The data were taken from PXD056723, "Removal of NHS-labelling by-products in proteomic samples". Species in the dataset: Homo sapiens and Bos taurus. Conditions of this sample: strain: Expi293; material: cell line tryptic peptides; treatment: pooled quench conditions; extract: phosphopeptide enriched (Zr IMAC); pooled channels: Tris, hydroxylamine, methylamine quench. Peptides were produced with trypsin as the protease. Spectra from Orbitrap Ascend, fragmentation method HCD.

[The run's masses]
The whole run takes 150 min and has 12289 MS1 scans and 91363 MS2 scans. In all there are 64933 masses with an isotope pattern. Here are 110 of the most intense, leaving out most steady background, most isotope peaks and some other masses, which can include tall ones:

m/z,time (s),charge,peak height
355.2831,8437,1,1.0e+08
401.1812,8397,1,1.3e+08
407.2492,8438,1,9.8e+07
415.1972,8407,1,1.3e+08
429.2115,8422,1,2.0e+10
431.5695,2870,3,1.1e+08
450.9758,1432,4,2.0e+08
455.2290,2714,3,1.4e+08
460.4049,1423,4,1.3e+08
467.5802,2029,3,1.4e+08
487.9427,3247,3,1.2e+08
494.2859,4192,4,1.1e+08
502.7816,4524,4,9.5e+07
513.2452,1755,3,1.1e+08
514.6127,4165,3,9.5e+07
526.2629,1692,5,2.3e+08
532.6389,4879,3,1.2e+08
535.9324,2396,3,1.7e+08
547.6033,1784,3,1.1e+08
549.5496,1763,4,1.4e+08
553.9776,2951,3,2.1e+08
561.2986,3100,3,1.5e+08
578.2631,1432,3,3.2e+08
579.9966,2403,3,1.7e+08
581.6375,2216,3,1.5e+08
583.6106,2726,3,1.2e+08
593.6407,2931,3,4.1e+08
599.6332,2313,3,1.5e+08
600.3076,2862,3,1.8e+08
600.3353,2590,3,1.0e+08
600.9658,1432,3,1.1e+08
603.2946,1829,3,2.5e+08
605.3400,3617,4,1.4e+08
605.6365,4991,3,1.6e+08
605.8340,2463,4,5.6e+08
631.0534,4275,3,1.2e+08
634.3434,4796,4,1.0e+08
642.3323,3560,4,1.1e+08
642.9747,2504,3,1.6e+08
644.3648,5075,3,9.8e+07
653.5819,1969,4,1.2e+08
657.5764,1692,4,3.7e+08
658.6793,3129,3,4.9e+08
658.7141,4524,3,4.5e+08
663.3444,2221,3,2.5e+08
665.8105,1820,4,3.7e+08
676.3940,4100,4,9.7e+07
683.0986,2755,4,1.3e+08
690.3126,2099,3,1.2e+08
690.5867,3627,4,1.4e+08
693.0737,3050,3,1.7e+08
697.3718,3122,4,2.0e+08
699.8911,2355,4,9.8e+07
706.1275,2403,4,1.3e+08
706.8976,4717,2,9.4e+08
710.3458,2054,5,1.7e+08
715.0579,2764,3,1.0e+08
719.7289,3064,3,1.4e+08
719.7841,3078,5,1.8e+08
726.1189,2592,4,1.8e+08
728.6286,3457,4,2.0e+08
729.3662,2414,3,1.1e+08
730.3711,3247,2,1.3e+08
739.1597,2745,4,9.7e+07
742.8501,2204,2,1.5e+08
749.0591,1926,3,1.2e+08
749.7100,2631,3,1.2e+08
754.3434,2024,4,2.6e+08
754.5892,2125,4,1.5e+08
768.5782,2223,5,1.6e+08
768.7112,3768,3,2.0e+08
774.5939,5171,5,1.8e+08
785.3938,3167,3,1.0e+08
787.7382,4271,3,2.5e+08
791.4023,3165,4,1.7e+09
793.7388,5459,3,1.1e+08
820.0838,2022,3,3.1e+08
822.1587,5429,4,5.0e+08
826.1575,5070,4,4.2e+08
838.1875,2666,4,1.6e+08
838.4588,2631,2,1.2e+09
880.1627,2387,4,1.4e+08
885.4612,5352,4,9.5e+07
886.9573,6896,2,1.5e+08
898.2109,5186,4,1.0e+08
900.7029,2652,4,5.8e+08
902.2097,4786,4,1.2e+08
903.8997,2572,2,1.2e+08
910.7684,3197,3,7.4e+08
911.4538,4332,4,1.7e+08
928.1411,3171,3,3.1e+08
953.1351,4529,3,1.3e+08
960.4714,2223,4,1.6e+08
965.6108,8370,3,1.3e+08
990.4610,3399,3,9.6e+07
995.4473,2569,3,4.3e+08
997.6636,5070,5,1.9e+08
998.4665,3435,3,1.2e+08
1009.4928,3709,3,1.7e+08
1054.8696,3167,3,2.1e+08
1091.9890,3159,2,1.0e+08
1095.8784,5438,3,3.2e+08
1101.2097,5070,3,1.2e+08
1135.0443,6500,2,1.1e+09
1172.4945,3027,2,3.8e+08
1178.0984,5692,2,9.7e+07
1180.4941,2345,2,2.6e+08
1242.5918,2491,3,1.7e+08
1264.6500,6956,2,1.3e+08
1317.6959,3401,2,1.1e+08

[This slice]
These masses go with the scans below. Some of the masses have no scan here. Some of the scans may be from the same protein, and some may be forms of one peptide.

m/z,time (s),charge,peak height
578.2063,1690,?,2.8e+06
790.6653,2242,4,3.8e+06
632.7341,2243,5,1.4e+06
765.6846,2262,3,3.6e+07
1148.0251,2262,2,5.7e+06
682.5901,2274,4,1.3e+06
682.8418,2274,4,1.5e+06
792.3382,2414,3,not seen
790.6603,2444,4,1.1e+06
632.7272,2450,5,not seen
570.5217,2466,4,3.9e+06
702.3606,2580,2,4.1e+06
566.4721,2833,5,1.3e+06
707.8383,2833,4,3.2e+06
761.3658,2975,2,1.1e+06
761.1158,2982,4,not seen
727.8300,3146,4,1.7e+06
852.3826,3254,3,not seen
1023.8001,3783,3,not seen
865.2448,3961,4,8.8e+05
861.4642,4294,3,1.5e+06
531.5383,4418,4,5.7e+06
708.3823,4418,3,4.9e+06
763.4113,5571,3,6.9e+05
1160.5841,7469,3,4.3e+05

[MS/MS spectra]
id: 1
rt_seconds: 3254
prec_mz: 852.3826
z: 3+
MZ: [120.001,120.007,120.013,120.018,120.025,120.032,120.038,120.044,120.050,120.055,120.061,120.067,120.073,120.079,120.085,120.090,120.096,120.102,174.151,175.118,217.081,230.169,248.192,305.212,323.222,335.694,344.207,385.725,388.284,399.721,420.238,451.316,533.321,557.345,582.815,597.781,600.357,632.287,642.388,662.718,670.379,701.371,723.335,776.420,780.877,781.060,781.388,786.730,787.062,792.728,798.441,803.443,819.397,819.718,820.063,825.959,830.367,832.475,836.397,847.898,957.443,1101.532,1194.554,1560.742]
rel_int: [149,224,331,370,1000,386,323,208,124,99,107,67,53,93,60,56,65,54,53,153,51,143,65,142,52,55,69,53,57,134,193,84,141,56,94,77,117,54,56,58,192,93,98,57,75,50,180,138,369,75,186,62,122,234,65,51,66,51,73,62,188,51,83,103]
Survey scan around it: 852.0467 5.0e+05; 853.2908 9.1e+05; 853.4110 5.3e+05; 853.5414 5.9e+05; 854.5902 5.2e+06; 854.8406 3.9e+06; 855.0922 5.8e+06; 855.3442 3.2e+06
Peak annotations: none made
Candidate: no reliable match

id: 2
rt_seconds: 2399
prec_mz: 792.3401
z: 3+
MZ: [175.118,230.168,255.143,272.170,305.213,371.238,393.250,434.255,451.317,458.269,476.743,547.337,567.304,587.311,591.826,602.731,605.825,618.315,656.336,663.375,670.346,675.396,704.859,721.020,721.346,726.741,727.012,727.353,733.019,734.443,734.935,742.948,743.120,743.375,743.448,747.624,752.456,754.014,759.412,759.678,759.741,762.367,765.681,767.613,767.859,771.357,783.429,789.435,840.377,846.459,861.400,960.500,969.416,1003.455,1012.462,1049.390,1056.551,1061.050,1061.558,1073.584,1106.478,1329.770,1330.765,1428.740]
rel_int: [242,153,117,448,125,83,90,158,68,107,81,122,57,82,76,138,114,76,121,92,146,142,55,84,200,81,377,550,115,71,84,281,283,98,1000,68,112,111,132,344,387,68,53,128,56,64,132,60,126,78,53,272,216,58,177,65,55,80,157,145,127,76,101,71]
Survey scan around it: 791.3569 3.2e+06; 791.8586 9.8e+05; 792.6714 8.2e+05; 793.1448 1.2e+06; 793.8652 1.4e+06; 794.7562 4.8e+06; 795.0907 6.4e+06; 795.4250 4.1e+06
Peak annotations: {"175.118": "y1", "272.170": "y2", "371.238": "y3", "458.269": "y4", "587.311": "y5", "434.255": "b1", "547.337": "b2", "675.396": "b3", "789.435": "b4", "846.459": "b5", "960.500": "b6", "1073.584": "b7", "605.825": "b8 2+", "670.346": "b9 2+", "255.143": "y2-NH3", "656.336": "y6-H3PO4", "771.357": "y7-H3PO4", "602.731": "y10-H3PO4 2+", "1056.551": "b7-NH3", "704.859": "b10-H3PO4 2+", "762.367": "b11-H3PO4 2+", "759.678": "parent-H3PO4 3+", "305.213": "whole tag"}
Candidate: [TMTpro]-EIQNGNLHES[Phospho]DS[Phospho]ESVPR (confidence 99%)
Protein: Kinectin (KTN1, Q86UP2)

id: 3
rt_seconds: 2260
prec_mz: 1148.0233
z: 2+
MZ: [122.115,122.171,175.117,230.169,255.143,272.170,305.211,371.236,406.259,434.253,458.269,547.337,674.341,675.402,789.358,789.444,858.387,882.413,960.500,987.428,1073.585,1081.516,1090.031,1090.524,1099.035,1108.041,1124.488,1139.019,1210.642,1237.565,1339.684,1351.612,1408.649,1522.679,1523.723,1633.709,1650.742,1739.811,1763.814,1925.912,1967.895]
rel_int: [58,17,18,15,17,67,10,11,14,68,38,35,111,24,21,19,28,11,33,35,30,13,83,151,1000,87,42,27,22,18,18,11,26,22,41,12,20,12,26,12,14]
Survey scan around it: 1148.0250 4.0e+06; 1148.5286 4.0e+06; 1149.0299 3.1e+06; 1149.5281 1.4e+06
Against scan 2, this peptide measures about 79.97 Da lighter. Shared peaks include scan 2's b2, b4, b6, b7, y1, y2, y3 and y4.
Peak annotations: {"175.117": "y1", "272.170": "y2", "371.236": "y3", "458.269": "y4", "674.341": "y6", "434.253": "b1", "547.337": "b2", "789.444": "b4", "960.500": "b6", "1073.585": "b7", "1210.642": "b8", "1339.684": "b9", "255.143": "y2-NH3", "858.387": "y8-H3PO4", "987.428": "y9-H3PO4", "1124.488": "y10-H3PO4", "1237.565": "y11-H3PO4", "1351.612": "y12-H3PO4", "1522.679": "y14-H3PO4", "1650.742": "y15-H3PO4", "1763.814": "y16-H3PO4", "882.413": "y16-H3PO4 2+", "1523.723": "b11-H3PO4", "1739.811": "b13-H3PO4", "1925.912": "b15-H3PO4", "406.259": "a1", "1099.035": "parent-H3PO4 2+", "1139.019": "parent-H2O 2+", "305.211": "whole tag"}
Candidate: [TMTpro]-EIQNGNLHES[Phospho]DSESVPR (confidence 99%)
Protein: Kinectin (KTN1, Q86UP2)

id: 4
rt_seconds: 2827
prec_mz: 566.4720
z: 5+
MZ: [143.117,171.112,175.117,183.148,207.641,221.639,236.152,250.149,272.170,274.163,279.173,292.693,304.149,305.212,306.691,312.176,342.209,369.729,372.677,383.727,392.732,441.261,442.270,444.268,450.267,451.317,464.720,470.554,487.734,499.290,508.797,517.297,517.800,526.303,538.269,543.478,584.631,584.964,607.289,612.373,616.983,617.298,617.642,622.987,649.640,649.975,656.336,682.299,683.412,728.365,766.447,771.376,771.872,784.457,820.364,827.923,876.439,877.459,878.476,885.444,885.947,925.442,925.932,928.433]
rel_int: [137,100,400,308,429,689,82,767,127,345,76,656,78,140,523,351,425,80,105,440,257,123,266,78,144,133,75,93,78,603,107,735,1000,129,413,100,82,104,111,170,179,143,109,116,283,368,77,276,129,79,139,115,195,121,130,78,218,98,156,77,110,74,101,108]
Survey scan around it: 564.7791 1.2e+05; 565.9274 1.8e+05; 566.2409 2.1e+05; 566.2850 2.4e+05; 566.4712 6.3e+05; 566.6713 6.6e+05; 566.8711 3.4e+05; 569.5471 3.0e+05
Peak annotations: {"175.117": "y1", "312.176": "y2", "538.269": "y4", "682.299": "y17 3+", "442.270": "b1", "221.639": "b1 2+", "499.290": "b2", "250.149": "b2 2+", "612.373": "b3", "306.691": "b3 2+", "683.412": "b4", "342.209": "b4 2+", "784.457": "b5", "392.732": "b5 2+", "441.261": "b6 2+", "607.289": "y5-H3PO4", "304.149": "y5-H3PO4 2+", "372.677": "y6-H3PO4 2+", "928.433": "y8-H3PO4", "464.720": "y8-H3PO4 2+", "820.364": "y14-H3PO4 2+", "766.447": "b5-H2O", "383.727": "b5-H2O 2+", "143.117": "int(GL-CO)", "171.112": "int(GL)", "305.212": "whole tag"}
Candidate: [TMTpro]-HGLATPPLSSTLRS[Phospho]PSHS[Phospho]PEHR (confidence 65%); [TMTpro]-HGLATPPLSS[Phospho]TLRSPSHS[Phospho]PEHR (confidence 15%); [TMTpro]-HGLATPPLS[Phospho]STLRSPSHS[Phospho]PEHR (confidence 10%); [TMTpro]-HGLATPPLSST[Phospho]LRSPSHS[Phospho]PEHR (confidence 5%)
Protein: Centrosomal protein of 135 kDa (CEP135, Q66GS9)

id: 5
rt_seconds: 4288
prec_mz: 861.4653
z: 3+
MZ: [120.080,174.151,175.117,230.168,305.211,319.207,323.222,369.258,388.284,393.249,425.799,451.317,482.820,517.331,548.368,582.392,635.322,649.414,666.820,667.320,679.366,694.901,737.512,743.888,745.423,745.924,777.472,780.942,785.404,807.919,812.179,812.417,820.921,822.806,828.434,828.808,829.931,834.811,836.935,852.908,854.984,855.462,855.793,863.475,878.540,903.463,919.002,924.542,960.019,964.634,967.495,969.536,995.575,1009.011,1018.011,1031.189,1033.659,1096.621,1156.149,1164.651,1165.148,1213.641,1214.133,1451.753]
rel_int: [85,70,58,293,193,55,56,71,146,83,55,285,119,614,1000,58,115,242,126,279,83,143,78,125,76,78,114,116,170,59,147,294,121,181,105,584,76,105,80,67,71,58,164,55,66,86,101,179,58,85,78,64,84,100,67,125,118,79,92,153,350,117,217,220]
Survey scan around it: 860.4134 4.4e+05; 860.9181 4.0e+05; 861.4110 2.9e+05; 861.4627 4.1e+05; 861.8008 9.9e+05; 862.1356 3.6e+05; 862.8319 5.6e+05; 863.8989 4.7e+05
Peak annotations: {"451.317": "y1", "548.368": "y2", "649.414": "y3", "777.472": "y4", "924.542": "y5", "995.575": "y6", "1096.621": "y7", "1451.753": "y10", "737.512": "b1", "369.258": "b1 2+", "425.799": "b2 2+", "964.634": "b3", "482.820": "b3 2+", "679.366": "b6 2+", "743.888": "b7 2+", "829.931": "b9 2+", "903.463": "b10 2+", "967.495": "b11 2+", "1018.011": "b12 2+", "1033.659": "b4-H3PO4", "517.331": "b4-H3PO4 2+", "694.901": "b7-H3PO4 2+", "745.423": "b8-H3PO4 2+", "785.404": "b8-H2O 2+", "780.942": "b9-H3PO4 2+", "820.921": "b9-H2O 2+", "1009.011": "b12-H2O 2+", "828.808": "parent-H3PO4 3+", "855.462": "parent-H2O 3+", "855.793": "parent-NH3 3+", "120.080": "Imm-F", "305.211": "whole tag", "745.924": "b8-H3PO4 2+ M+1"}
Candidate: [TMTpro]-K[TMTpro]LNS[Phospho]PEETAFQTPK[TMTpro] (confidence 99%)
Protein: Nucleoporin NDC1 (NDC1, Q9BTX1)

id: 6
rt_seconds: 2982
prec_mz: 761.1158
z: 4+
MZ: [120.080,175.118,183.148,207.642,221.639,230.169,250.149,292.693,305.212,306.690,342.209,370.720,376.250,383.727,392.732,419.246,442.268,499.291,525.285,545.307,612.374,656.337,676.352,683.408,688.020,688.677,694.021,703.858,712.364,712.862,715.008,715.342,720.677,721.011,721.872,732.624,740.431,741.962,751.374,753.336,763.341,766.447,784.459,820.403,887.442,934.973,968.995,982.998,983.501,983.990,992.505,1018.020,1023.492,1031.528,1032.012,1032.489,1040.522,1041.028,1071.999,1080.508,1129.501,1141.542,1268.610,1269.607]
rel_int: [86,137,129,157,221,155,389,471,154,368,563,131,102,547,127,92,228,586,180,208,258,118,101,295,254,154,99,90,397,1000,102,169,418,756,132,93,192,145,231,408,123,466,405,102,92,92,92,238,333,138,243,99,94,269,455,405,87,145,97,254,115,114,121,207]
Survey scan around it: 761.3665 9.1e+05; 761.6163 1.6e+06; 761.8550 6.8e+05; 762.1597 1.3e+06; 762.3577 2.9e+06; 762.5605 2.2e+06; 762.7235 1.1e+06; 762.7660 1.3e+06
Peak annotations: {"525.285": "y4", "751.374": "y6", "1129.501": "y19 2+", "753.336": "y19 3+", "442.268": "b1", "221.639": "b1 2+", "499.291": "b2", "250.149": "b2 2+", "612.374": "b3", "306.690": "b3 2+", "683.408": "b4", "342.209": "b4 2+", "784.459": "b5", "392.732": "b5 2+", "820.403": "y7-H3PO4", "1141.542": "y10-H3PO4", "1080.508": "y19-H3PO4 2+", "766.447": "b5-H2O", "383.727": "b5-H2O 2+", "305.212": "whole tag"}
Candidate: [TMTpro]-HGLATPPLSSTLRS[Phospho]PSHS[Phospho]PEHRNV (confidence 45%); [TMTpro]-HGLATPPLS[Phospho]STLRSPSHS[Phospho]PEHRNV (confidence 10%); [TMTpro]-HGLATPPLSS[Phospho]TLRSPSHS[Phospho]PEHRNV (confidence 10%)
Protein: Centrosomal protein of 135 kDa (CEP135, Q66GS9), if the peptide is right

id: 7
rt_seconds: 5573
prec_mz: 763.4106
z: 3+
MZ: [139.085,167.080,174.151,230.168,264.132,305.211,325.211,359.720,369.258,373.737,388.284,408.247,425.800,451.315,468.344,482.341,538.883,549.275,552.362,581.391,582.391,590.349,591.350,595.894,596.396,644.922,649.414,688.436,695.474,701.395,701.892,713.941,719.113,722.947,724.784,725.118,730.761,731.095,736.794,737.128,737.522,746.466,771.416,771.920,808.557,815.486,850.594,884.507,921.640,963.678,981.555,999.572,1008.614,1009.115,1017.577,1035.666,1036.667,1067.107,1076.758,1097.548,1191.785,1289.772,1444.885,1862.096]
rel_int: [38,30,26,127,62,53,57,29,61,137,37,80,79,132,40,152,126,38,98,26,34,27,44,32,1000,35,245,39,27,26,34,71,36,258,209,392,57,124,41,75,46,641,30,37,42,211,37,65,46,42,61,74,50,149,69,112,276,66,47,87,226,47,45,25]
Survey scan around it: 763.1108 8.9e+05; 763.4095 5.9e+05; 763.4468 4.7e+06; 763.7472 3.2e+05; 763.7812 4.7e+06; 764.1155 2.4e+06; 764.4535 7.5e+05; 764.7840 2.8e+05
Peak annotations: {"451.315": "y1", "552.362": "y2", "649.414": "y3", "325.211": "y3 2+", "746.466": "y4", "373.737": "y4 2+", "369.258": "b1 2+", "815.486": "y5-H3PO4", "408.247": "y5-H3PO4 2+", "305.211": "whole tag"}
Candidate: [TMTpro]-K[TMTpro]ASEAS[Phospho]LS[Phospho]PPTK[TMTpro] (confidence 55%); [TMTpro]-K[TMTpro]AS[Phospho]EASLS[Phospho]PPTK[TMTpro] (confidence 25%)
Protein: Protein CUSTOS (CUSTOS, Q58CQ0, Bos taurus), if the peptide is right

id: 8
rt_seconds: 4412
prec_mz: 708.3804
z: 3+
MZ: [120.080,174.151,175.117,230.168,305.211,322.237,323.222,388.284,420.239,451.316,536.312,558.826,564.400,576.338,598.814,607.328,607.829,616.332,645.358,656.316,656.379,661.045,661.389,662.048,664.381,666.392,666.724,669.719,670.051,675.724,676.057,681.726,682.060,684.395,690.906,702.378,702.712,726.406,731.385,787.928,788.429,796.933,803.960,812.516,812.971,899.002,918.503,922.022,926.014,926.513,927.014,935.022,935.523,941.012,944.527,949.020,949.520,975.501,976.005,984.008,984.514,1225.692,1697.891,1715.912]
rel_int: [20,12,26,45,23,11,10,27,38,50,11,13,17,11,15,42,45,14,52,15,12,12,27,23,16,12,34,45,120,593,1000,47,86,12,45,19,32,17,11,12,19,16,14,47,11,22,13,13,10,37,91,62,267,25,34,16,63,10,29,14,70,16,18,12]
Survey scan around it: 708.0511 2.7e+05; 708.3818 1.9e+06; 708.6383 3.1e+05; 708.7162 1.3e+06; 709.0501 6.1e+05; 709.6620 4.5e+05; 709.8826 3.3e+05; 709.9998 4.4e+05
Peak annotations: {"451.316": "y1", "564.400": "y2", "812.516": "y4", "690.906": "y9 2+", "420.239": "b1", "576.338": "b2", "656.316": "b8 2+", "645.358": "b3-H3PO4", "607.328": "b8-H3PO4 2+", "731.385": "b10-H3PO4 2+", "787.928": "b11-H3PO4 2+", "675.724": "parent-H3PO4 3+", "702.378": "parent-H2O 3+", "702.712": "parent-NH3 3+", "120.080": "Imm-F", "305.211": "whole tag", "607.829": "b8-H3PO4 2+ M+1", "676.057": "parent-H3PO4 3+ M+1", "788.429": "b11-H3PO4 2+ M+1"}
Candidate: [TMTpro]-DRS[Phospho]PSRLDTFLK[TMTpro] (confidence 98%)
Protein: Centrosomal protein of 135 kDa (CEP135, Q66GS9)

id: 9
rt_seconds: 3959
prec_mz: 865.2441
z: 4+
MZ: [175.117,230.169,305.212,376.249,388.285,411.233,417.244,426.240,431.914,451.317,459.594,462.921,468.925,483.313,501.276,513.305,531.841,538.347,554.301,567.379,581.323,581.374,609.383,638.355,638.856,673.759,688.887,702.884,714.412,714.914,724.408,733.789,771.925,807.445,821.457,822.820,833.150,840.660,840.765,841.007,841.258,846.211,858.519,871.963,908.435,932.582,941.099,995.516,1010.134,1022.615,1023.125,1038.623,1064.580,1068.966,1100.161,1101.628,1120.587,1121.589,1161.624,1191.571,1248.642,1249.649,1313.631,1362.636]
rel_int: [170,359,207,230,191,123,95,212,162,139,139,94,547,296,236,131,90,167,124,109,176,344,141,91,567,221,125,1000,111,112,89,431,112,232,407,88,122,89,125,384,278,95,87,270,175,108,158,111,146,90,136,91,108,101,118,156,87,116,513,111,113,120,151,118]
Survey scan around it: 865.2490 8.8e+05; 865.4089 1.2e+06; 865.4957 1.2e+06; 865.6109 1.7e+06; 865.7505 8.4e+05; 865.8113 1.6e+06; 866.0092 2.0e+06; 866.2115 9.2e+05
Peak annotations: {"451.317": "y1", "538.347": "y2", "609.383": "y3", "1064.580": "y8", "1161.624": "y9", "581.323": "y9 2+", "483.313": "b3 2+", "531.841": "b4 2+", "581.374": "b5 2+", "1010.134": "b10 2+", "673.759": "b10 3+", "305.212": "whole tag"}
Candidate: [TMTpro]-K[TMTpro]VEPVPVTK[TMTpro]QPT[Phospho]PPSEAAASK[TMTpro] (confidence 85%)
Protein: Kinectin (KTN1, Q86UP2)

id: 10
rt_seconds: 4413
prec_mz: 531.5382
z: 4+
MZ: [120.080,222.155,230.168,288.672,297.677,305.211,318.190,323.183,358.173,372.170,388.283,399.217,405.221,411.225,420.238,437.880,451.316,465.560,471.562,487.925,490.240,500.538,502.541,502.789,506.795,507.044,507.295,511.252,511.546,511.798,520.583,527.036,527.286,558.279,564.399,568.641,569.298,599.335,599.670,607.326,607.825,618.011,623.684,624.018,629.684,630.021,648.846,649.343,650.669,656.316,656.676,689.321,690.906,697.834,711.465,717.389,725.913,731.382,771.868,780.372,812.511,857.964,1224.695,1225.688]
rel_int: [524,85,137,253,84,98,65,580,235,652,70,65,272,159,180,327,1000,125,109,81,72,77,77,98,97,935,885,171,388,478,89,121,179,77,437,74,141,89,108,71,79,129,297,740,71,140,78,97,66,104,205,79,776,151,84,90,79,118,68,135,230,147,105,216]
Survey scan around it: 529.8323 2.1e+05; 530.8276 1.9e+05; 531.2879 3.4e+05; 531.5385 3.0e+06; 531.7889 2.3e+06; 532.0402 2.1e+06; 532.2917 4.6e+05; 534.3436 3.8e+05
Same neutral mass as scan 8, in a different charge state and at about the same time. The peaks in common include scan 8's b1, b8 2+, y1, y2, y4 and y9 2+.
Peak annotations: {"451.316": "y1", "564.399": "y2", "711.465": "y3", "812.511": "y4", "690.906": "y9 2+", "568.641": "y11 3+", "420.238": "b1", "288.672": "b2 2+", "372.170": "b3 2+", "656.316": "b8 2+", "437.880": "b8 3+", "471.562": "b9 3+", "780.372": "b10 2+", "520.583": "b10 3+", "558.279": "b11 3+", "323.183": "b3-H3PO4 2+", "607.326": "b8-H3PO4 2+", "697.834": "b9-H2O 2+", "731.382": "b10-H3PO4 2+", "771.868": "b10-NH3 2+", "507.044": "parent-H3PO4 4+", "527.036": "parent-H2O 4+", "527.286": "parent-NH3 4+", "569.298": "int(PSRLD)", "120.080": "Imm-F", "305.211": "whole tag", "507.295": "parent-H3PO4 4+ M+1", "607.825": "b8-H3PO4 2+ M+1"}
Candidate: [TMTpro]-DRS[Phospho]PSRLDTFLK[TMTpro] (confidence 99%)
Protein: Centrosomal protein of 135 kDa (CEP135, Q66GS9)

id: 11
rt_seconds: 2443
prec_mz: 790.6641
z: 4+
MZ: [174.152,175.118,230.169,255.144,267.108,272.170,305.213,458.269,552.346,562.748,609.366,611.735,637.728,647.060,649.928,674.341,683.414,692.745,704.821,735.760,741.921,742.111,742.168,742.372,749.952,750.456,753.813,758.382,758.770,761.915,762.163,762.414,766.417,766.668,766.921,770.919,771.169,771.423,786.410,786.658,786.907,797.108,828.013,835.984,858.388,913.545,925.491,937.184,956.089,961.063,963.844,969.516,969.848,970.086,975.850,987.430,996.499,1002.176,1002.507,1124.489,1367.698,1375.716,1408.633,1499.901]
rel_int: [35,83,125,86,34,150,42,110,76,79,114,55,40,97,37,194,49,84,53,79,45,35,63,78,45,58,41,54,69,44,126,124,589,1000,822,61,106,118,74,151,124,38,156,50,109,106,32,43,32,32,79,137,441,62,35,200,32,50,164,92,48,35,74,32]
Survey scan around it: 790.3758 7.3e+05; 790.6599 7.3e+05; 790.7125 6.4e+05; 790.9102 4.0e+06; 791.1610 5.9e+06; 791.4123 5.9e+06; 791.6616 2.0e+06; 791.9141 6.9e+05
Relative to scan 2, this peptide measures about 784.63 Da heavier. Shared peaks include scan 2's y1, y2 and y4.
Peak annotations: {"175.118": "y1", "272.170": "y2", "458.269": "y4", "674.341": "y6", "611.735": "y10 2+", "753.813": "y13 2+", "649.928": "b3 2+", "255.144": "y2-NH3", "858.388": "y8-H3PO4", "987.430": "y9-H3PO4", "1124.489": "y10-H3PO4", "562.748": "y10-H3PO4 2+", "1408.633": "y13-H3PO4", "704.821": "y13-H3PO4 2+", "786.410": "parent-NH3 4+", "305.213": "whole tag", "786.658": "parent-NH3 4+ M+1", "786.907": "parent-NH3 4+ M+2"}
Candidate: [TMTpro]-K[TMTpro]K[TMTpro]EIQNGNLHES[Phospho]DSESVPR (confidence 99%)
Protein: Kinectin (KTN1, Q86UP2)

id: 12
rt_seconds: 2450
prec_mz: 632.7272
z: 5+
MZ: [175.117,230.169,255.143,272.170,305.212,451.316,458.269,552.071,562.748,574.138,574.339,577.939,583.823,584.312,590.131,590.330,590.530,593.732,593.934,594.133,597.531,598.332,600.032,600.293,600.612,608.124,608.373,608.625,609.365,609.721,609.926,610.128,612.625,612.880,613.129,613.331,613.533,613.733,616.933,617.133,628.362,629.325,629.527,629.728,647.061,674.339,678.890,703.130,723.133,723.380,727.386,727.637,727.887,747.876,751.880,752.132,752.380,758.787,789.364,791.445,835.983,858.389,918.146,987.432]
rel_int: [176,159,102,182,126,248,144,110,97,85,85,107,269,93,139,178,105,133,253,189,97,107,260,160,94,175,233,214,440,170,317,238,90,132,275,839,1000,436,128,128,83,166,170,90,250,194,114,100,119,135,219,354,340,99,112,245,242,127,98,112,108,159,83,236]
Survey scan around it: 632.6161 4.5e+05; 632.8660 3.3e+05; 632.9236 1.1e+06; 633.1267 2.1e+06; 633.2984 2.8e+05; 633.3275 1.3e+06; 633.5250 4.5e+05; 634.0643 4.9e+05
Same neutral mass as scan 11, in a different charge state and at about the same time. Recurring here: scan 11's y1, y2, y4 and y6.
Peak annotations: {"175.117": "y1", "272.170": "y2", "458.269": "y4", "674.339": "y6", "789.364": "y7", "255.143": "y2-NH3", "858.389": "y8-H3PO4", "987.432": "y9-H3PO4", "562.748": "y10-H3PO4 2+", "613.129": "parent-H3PO4 5+", "629.325": "parent-NH3 5+", "305.212": "whole tag", "613.331": "parent-H3PO4 5+ M+1", "613.533": "parent-H3PO4 5+ M+2", "613.733": "parent-H3PO4 5+ M+3", "629.527": "parent-NH3 5+ M+1", "629.728": "parent-NH3 5+ M+2"}
Candidate: [TMTpro]-K[TMTpro]K[TMTpro]EIQNGNLHES[Phospho]DSESVPR (confidence 90%)
Protein: Kinectin (KTN1, Q86UP2)

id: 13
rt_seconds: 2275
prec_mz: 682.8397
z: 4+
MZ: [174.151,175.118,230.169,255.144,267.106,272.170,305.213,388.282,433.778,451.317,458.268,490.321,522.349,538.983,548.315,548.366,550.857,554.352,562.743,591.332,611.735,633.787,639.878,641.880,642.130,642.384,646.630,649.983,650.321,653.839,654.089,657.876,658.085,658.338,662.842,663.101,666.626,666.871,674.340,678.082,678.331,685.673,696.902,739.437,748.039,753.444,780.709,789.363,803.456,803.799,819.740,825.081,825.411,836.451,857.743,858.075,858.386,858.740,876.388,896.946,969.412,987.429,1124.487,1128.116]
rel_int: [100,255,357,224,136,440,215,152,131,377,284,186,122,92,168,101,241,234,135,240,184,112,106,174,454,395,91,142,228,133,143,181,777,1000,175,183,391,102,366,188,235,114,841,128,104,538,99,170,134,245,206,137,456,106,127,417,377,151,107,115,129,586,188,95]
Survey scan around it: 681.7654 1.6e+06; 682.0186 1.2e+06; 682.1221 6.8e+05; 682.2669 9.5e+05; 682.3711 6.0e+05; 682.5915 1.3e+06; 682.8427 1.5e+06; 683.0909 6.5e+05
Peak annotations: {"175.118": "y1", "272.170": "y2", "458.268": "y4", "674.340": "y6", "789.363": "y7", "611.735": "y10 2+", "433.778": "b2 2+", "490.321": "b3 2+", "554.352": "b4 2+", "639.878": "b6 2+", "696.902": "b7 2+", "753.444": "b8 2+", "548.315": "b9 3+", "591.332": "b10 3+", "255.144": "y2-NH3", "858.386": "y8-H3PO4", "987.429": "y9-H3PO4", "1124.487": "y10-H3PO4", "562.743": "y10-H3PO4 2+", "678.082": "parent-H2O 4+", "678.331": "parent-NH3 4+", "305.213": "whole tag"}
Candidate: [TMTpro]-K[TMTpro]EIQNGNLHES[Phospho]DSESVPR picked at isotope +1 (confidence 99%)
Protein: Kinectin (KTN1, Q86UP2)

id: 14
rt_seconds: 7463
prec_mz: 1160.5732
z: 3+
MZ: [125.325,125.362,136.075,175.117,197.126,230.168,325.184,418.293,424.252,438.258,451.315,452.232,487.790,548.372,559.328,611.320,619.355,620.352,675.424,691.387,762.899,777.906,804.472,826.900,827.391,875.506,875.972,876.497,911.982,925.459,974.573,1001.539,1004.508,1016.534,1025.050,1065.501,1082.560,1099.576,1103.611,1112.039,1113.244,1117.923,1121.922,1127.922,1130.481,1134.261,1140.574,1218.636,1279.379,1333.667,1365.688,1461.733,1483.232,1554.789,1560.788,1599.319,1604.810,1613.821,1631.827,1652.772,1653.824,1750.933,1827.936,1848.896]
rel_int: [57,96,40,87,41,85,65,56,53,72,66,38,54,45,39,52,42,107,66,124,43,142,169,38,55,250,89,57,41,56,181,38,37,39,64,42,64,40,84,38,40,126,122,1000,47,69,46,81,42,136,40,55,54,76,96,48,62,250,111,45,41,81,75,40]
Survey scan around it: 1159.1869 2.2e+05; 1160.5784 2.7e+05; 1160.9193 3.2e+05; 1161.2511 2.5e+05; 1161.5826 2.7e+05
Peak annotations: {"175.117": "y1", "559.328": "y4", "1130.481": "y9", "1652.772": "y14", "826.900": "y14 2+", "1848.896": "y16", "418.293": "b1", "620.352": "b3", "691.387": "b4", "804.472": "b5", "875.506": "b6", "974.573": "b7", "1103.611": "b8", "1218.636": "b9", "1333.667": "b10", "1461.733": "b11", "1560.788": "b12", "1631.827": "b13", "1827.936": "b15", "452.232": "y8-H3PO4 2+", "1554.789": "y14-H3PO4", "777.906": "y14-H3PO4 2+", "1750.933": "y16-H3PO4", "875.972": "y16-H3PO4 2+", "1025.050": "y19-H3PO4 2+", "1082.560": "y20-H3PO4 2+", "1613.821": "b13-H2O", "1127.922": "parent-H3PO4 3+", "197.126": "int(PV)", "325.184": "int(PLN)", "424.252": "int(VPLN)"}
Candidate: [TMTpro]-LSDALAVEDDQVAPVPLNVVETS[Phospho]SSVRER (confidence 35%); [TMTpro]-LSDALAVEDDQVAPVPLNVVETSSS[Phospho]VRER (confidence 25%); [TMTpro]-LSDALAVEDDQVAPVPLNVVETSS[Phospho]SVRER (confidence 25%); [TMTpro]-LSDALAVEDDQVAPVPLNVVET[Phospho]SSSVRER (confidence 10%)
Protein: Kinectin (KTN1, Q86UP2)

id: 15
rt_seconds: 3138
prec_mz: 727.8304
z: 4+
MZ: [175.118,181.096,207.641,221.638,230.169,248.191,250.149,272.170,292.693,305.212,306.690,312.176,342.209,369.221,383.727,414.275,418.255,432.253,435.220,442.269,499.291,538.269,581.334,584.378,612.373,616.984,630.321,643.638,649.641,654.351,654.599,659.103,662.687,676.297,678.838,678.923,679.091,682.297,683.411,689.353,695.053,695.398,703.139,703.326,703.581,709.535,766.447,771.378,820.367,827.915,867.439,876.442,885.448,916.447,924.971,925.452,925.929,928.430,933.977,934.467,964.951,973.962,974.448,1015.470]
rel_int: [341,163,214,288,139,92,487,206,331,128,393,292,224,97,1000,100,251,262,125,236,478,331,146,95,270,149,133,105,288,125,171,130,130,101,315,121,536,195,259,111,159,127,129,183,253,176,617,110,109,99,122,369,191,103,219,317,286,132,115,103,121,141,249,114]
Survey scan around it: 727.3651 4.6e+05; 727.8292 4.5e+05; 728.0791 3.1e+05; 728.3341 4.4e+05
Peak annotations: {"175.118": "y1", "312.176": "y2", "538.269": "y4", "682.297": "y17 3+", "442.269": "b1", "221.638": "b1 2+", "499.291": "b2", "250.149": "b2 2+", "612.373": "b3", "306.690": "b3 2+", "683.411": "b4", "342.209": "b4 2+", "928.430": "y8-H3PO4", "1015.470": "y9-H3PO4", "820.367": "y14-H3PO4 2+", "973.962": "y17-H3PO4 2+", "766.447": "b5-H3PO4", "383.727": "b5-H3PO4 2+", "432.253": "b6-H3PO4 2+", "414.275": "a1", "584.378": "a3", "305.212": "whole tag"}
Candidate: [TMTpro]-HGLAT[Phospho]PPLS[Phospho]STLRSPSHS[Phospho]PEHR (confidence 20%); [TMTpro]-HGLAT[Phospho]PPLSS[Phospho]TLRSPSHS[Phospho]PEHR (confidence 20%); [TMTpro]-HGLAT[Phospho]PPLSSTLRS[Phospho]PSHS[Phospho]PEHR (confidence 15%); [TMTpro]-HGLAT[Phospho]PPLSST[Phospho]LRSPSHS[Phospho]PEHR (confidence 15%)
Protein: Centrosomal protein of 135 kDa (CEP135, Q66GS9), if the peptide is right

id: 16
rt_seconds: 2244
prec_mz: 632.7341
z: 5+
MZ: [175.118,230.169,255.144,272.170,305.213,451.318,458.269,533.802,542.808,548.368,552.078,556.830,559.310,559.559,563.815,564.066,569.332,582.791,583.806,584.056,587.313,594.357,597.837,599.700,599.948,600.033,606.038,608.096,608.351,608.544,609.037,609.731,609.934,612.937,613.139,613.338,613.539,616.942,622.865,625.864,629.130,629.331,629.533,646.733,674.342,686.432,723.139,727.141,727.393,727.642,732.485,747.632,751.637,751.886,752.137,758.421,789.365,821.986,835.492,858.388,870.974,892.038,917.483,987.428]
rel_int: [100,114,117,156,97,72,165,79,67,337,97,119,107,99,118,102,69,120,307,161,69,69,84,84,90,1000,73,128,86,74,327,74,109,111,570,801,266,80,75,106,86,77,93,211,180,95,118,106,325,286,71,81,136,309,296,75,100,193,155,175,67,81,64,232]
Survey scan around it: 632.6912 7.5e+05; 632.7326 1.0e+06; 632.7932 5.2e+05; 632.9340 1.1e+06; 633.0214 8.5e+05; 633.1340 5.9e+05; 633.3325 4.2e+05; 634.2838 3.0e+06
The same neutral mass as scan 11, at another charge, but 3 min earlier. Recurring here: scan 11's y1, y2, y4 and y6.
Peak annotations: {"175.118": "y1", "272.170": "y2", "458.269": "y4", "587.313": "y5", "674.342": "y6", "789.365": "y7", "609.037": "b8 3+", "646.733": "b9 3+", "255.144": "y2-NH3", "858.388": "y8-H3PO4", "987.428": "y9-H3PO4", "613.139": "parent-H3PO4 5+", "629.130": "parent-H2O 5+", "629.331": "parent-NH3 5+", "305.213": "whole tag", "613.338": "parent-H3PO4 5+ M+1", "613.539": "parent-H3PO4 5+ M+2", "629.533": "parent-NH3 5+ M+1"}
Candidate: [TMTpro]-K[TMTpro]K[TMTpro]EIQNGNLHES[Phospho]DSESVPR (confidence 99%)
Protein: Kinectin (KTN1, Q86UP2)

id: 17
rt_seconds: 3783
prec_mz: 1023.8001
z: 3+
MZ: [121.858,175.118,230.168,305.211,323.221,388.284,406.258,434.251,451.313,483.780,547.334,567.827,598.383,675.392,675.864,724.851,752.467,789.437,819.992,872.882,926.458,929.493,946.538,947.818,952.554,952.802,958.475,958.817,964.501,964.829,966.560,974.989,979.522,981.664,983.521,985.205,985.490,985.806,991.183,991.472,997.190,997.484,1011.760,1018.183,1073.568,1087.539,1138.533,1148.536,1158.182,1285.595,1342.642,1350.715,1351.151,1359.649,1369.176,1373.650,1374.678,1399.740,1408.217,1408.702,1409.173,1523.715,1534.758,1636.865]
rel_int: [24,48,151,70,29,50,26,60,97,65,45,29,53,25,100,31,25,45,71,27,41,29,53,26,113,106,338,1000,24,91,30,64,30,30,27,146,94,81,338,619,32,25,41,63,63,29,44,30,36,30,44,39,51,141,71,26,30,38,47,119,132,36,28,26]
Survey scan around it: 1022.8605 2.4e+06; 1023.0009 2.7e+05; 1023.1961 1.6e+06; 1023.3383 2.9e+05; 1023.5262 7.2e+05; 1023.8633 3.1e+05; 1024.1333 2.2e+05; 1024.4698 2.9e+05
Against scan 2, this peptide measures about 694.38 Da heavier. Shared peaks include that scan's b1, b2, b3, b4 and b7. Moved by the same mass: that scan's y2 to 966.560 (y5 here).
Peak annotations: {"451.313": "y1", "598.383": "y2", "966.560": "y5", "483.780": "y5 2+", "724.851": "y9 2+", "434.251": "b1", "547.334": "b2", "675.392": "b3", "789.437": "b4", "1073.568": "b7", "567.827": "y7-H3PO4 2+", "1350.715": "y9-H3PO4", "675.864": "y9-H3PO4 2+", "1408.702": "b10-H3PO4", "1523.715": "b11-H3PO4", "406.258": "a1", "305.211": "whole tag"}
Candidate: [TMTpro]-EIQNGNLHES[Phospho]DSES[Phospho]VPRDFK[TMTpro] (confidence 80%); [TMTpro]-EIQNGNLHES[Phospho]DS[Phospho]ESVPRDFK[TMTpro] (confidence 10%)
Protein: Kinectin (KTN1, Q86UP2)

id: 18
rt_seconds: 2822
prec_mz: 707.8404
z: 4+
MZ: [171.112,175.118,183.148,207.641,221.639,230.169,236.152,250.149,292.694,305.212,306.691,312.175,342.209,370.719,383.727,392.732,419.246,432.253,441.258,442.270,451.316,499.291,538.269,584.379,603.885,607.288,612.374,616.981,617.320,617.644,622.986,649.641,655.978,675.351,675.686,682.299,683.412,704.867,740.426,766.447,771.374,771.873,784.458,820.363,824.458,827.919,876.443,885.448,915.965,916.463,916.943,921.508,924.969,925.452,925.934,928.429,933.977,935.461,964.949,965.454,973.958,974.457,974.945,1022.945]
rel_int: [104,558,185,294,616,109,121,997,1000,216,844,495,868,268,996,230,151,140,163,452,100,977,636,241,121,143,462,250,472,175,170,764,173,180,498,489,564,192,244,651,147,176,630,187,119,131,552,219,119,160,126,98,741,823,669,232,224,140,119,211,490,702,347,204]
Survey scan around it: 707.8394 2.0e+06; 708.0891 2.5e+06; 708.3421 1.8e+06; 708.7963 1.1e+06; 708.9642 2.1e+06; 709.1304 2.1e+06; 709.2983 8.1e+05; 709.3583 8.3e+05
Peak annotations: {"175.118": "y1", "312.175": "y2", "538.269": "y4", "1022.945": "y17 2+", "682.299": "y17 3+", "442.270": "b1", "221.639": "b1 2+", "499.291": "b2", "250.149": "b2 2+", "612.374": "b3", "306.691": "b3 2+", "683.412": "b4", "342.209": "b4 2+", "784.458": "b5", "392.732": "b5 2+", "441.258": "b6 2+", "740.426": "b12 2+", "607.288": "y5-H3PO4", "928.429": "y8-H3PO4", "820.363": "y14-H3PO4 2+", "973.958": "y17-H3PO4 2+", "766.447": "b5-H2O", "383.727": "b5-H2O 2+", "432.253": "b6-H2O 2+", "584.379": "a3", "171.112": "int(GL)", "305.212": "whole tag", "974.457": "y17-H3PO4 2+ M+1"}
Candidate: [TMTpro]-HGLATPPLSSTLRS[Phospho]PSHS[Phospho]PEHR (confidence 65%); [TMTpro]-HGLATPPLSS[Phospho]TLRSPSHS[Phospho]PEHR (confidence 10%); [TMTpro]-HGLATPPLS[Phospho]STLRSPSHS[Phospho]PEHR (confidence 10%); [TMTpro]-HGLATPPLSST[Phospho]LRSPSHS[Phospho]PEHR (confidence 5%)
Protein: Centrosomal protein of 135 kDa (CEP135, Q66GS9)

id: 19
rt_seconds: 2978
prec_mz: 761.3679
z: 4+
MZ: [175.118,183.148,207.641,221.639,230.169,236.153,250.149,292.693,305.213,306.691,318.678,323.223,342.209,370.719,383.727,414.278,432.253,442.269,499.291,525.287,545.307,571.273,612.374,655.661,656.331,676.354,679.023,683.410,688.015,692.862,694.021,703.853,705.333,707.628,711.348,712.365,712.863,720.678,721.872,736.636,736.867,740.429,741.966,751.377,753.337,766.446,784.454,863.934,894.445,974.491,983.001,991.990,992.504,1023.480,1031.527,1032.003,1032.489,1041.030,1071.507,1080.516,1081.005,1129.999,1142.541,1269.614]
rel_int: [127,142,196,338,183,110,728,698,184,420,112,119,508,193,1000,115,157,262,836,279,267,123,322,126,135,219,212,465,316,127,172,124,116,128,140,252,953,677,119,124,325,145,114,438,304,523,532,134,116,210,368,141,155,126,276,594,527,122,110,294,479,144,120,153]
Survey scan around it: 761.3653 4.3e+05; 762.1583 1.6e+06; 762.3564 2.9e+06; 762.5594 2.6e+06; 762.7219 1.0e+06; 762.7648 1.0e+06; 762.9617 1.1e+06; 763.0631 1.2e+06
Peak annotations: {"525.287": "y4", "751.377": "y6", "753.337": "y19 3+", "442.269": "b1", "221.639": "b1 2+", "499.291": "b2", "250.149": "b2 2+", "612.374": "b3", "306.691": "b3 2+", "683.410": "b4", "342.209": "b4 2+", "784.454": "b5", "740.429": "b12 2+", "571.273": "y10-H3PO4 2+", "1080.516": "y19-H3PO4 2+", "766.446": "b5-H2O", "383.727": "b5-H2O 2+", "432.253": "b6-H2O 2+", "414.278": "a1", "305.213": "whole tag"}
Candidate: [TMTpro]-HGLATPPLSSTLRS[Phospho]PSHS[Phospho]PEHRNV picked at isotope +1 (confidence 45%); [TMTpro]-HGLATPPLS[Phospho]STLRSPSHS[Phospho]PEHRNV picked at isotope +1 (confidence 10%); [TMTpro]-HGLATPPLSS[Phospho]TLRSPSHS[Phospho]PEHRNV picked at isotope +1 (confidence 10%); [TMTpro]-HGLATPPLSSTLRS[Phospho]PS[Phospho]HSPEHRNV picked at isotope +1 (confidence 5%)
Protein: Centrosomal protein of 135 kDa (CEP135, Q66GS9), if the peptide is right

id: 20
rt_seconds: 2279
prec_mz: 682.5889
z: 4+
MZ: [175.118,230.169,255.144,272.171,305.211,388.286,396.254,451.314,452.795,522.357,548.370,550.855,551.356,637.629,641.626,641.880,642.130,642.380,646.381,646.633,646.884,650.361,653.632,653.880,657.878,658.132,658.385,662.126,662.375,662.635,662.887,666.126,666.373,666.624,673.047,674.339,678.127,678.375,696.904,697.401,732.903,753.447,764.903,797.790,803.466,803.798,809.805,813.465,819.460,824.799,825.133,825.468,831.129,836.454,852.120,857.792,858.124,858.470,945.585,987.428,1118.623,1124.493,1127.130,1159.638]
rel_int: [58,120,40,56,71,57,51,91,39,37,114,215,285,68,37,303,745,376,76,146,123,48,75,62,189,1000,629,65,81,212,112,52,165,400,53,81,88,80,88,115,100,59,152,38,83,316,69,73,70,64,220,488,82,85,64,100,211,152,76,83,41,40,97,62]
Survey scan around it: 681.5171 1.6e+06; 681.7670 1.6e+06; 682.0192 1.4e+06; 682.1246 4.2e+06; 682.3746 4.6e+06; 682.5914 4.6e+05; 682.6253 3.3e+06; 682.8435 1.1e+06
Against scan 12, this peptide measures about 432.27 Da lighter. The peaks in common include scan 12's y1, y2 and y6.
Peak annotations: {"175.118": "y1", "272.171": "y2", "674.339": "y6", "696.904": "b7 2+", "753.447": "b8 2+", "255.144": "y2-NH3", "987.428": "y9-H3PO4", "1124.493": "y10-H3PO4", "813.465": "b9-NH3 2+", "305.211": "whole tag", "697.401": "b7 2+ M+1"}
Candidate: [TMTpro]-K[TMTpro]EIQNGNLHES[Phospho]DSESVPR (confidence 85%)
Protein: Kinectin (KTN1, Q86UP2)

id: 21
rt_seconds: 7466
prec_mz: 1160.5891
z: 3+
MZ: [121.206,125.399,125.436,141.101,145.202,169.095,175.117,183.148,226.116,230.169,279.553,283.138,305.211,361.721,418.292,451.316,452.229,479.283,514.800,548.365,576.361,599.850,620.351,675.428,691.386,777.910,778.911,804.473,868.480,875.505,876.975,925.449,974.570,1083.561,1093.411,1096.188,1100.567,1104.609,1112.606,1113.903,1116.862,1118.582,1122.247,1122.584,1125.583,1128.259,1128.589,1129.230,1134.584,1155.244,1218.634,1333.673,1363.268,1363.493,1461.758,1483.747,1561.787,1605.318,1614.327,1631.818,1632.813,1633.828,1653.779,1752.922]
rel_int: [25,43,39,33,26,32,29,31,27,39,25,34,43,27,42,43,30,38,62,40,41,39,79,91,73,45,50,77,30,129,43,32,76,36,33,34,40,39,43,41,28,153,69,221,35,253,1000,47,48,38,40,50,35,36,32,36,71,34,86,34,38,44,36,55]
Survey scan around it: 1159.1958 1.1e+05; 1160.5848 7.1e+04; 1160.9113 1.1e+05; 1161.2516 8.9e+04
Peak annotations: {"175.117": "y1", "418.292": "b1", "620.351": "b3", "691.386": "b4", "804.473": "b5", "875.505": "b6", "974.570": "b7", "1218.634": "b9", "1333.673": "b10", "1631.818": "b13", "452.229": "y8-H3PO4 2+", "777.910": "y14-H3PO4 2+", "305.211": "whole tag", "1632.813": "b13 M+1", "1633.828": "b13 M+2"}
Candidate: [TMTpro]-LSDALAVEDDQVAPVPLNVVETS[Phospho]SSVRER (confidence 30%); [TMTpro]-LSDALAVEDDQVAPVPLNVVETSSS[Phospho]VRER (confidence 25%); [TMTpro]-LSDALAVEDDQVAPVPLNVVETSS[Phospho]SVRER (confidence 25%); [TMTpro]-LSDALAVEDDQVAPVPLNVVET[Phospho]SSSVRER (confidence 10%)
Protein: Kinectin (KTN1, Q86UP2)

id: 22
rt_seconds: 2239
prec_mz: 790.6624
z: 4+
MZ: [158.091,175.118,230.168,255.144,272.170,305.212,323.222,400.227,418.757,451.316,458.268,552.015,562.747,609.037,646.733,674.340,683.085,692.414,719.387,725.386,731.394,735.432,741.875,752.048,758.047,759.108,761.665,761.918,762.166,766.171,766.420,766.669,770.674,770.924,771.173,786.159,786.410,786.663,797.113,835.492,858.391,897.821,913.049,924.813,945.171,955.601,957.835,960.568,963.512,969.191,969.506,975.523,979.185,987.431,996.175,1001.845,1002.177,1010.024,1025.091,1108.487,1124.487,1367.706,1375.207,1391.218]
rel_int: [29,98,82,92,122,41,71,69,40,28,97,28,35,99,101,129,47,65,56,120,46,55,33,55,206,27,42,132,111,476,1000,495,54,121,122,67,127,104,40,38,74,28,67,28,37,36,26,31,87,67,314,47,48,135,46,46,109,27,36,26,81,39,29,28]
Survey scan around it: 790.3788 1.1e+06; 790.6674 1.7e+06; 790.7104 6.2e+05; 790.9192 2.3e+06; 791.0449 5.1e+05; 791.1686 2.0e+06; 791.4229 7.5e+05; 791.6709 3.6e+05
Same precursor as scan 11, but 3 min earlier. The peaks in common include scan 11's y1, y2, y4 and y6.
Peak annotations: {"175.118": "y1", "272.170": "y2", "458.268": "y4", "674.340": "y6", "552.015": "b6 3+", "913.049": "b8 2+", "609.037": "b8 3+", "646.733": "b9 3+", "692.414": "b10 3+", "735.432": "b11 3+", "158.091": "y1-NH3", "255.144": "y2-NH3", "858.391": "y8-H3PO4", "987.431": "y9-H3PO4", "1124.487": "y10-H3PO4", "562.747": "y10-H3PO4 2+", "766.171": "parent-H3PO4 4+", "786.159": "parent-H2O 4+", "786.410": "parent-NH3 4+", "305.212": "whole tag", "766.420": "parent-H3PO4 4+ M+1", "766.669": "parent-H3PO4 4+ M+2", "786.663": "parent-NH3 4+ M+1"}
Candidate: [TMTpro]-K[TMTpro]K[TMTpro]EIQNGNLHES[Phospho]DSESVPR (confidence 99%)
Protein: Kinectin (KTN1, Q86UP2)

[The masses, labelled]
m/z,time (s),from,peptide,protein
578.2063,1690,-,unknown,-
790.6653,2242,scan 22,[TMTpro]-K[TMTpro]K[TMTpro]EIQNGNLHES[Phospho]DSESVPR,KTN1
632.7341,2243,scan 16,[TMTpro]-K[TMTpro]K[TMTpro]EIQNGNLHES[Phospho]DSESVPR,KTN1
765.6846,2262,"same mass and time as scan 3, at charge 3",[TMTpro]-EIQNGNLHES[Phospho]DSESVPR,KTN1
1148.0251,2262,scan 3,[TMTpro]-EIQNGNLHES[Phospho]DSESVPR,KTN1
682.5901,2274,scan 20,[TMTpro]-K[TMTpro]EIQNGNLHES[Phospho]DSESVPR,KTN1
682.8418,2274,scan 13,[TMTpro]-K[TMTpro]EIQNGNLHES[Phospho]DSESVPR picked at isotope +1,KTN1
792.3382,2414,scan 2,[TMTpro]-EIQNGNLHES[Phospho]DS[Phospho]ESVPR,KTN1
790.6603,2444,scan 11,[TMTpro]-K[TMTpro]K[TMTpro]EIQNGNLHES[Phospho]DSESVPR,KTN1
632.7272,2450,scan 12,[TMTpro]-K[TMTpro]K[TMTpro]EIQNGNLHES[Phospho]DSESVPR,KTN1
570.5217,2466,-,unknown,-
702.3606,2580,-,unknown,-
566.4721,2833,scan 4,[TMTpro]-HGLATPPLSSTLRS[Phospho]PSHS[Phospho]PEHR (site uncertain),CEP135
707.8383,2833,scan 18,[TMTpro]-HGLATPPLSSTLRS[Phospho]PSHS[Phospho]PEHR (site uncertain),CEP135
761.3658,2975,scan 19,[TMTpro]-HGLATPPLSSTLRS[Phospho]PSHS[Phospho]PEHRNV picked at isotope +1 (only a guess),"CEP135, if the peptide is right"
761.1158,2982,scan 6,[TMTpro]-HGLATPPLSSTLRS[Phospho]PSHS[Phospho]PEHRNV (only a guess),"CEP135, if the peptide is right"
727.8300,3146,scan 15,[TMTpro]-HGLAT[Phospho]PPLS[Phospho]STLRSPSHS[Phospho]PEHR (only a guess),"CEP135, if the peptide is right"
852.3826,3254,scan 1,unknown,-
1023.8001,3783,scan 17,[TMTpro]-EIQNGNLHES[Phospho]DSES[Phospho]VPRDFK[TMTpro] (site uncertain),KTN1
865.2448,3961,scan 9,[TMTpro]-K[TMTpro]VEPVPVTK[TMTpro]QPT[Phospho]PPSEAAASK[TMTpro],KTN1
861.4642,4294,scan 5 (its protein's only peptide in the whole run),[TMTpro]-K[TMTpro]LNS[Phospho]PEETAFQTPK[TMTpro],NDC1 (rests on one peptide)
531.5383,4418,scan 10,[TMTpro]-DRS[Phospho]PSRLDTFLK[TMTpro],CEP135
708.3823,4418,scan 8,[TMTpro]-DRS[Phospho]PSRLDTFLK[TMTpro],CEP135
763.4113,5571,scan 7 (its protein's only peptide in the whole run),[TMTpro]-K[TMTpro]ASEAS[Phospho]LS[Phospho]PPTK[TMTpro] (uncertain),"CUSTOS, if the peptide is right (rests on one peptide)"
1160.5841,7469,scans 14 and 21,[TMTpro]-LSDALAVEDDQVAPVPLNVVETS[Phospho]SSVRER (site uncertain),KTN1

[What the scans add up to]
- Scans 2, 3, 9, 11, 12, 13, 14, 16, 17, 20, 21 and 22: 6 peptides of Kinectin (KTN1, Q86UP2). These scans cover residues 64-114 and 142-162 of its 1357 residues.
- Scans 4, 8, 10 and 18: 2 peptides of Centrosomal protein of 135 kDa (CEP135, Q66GS9). These scans cover residues 437-448 and 1117-1138 of its 1140 residues. Scans 6, 15 and 19 may belong here too.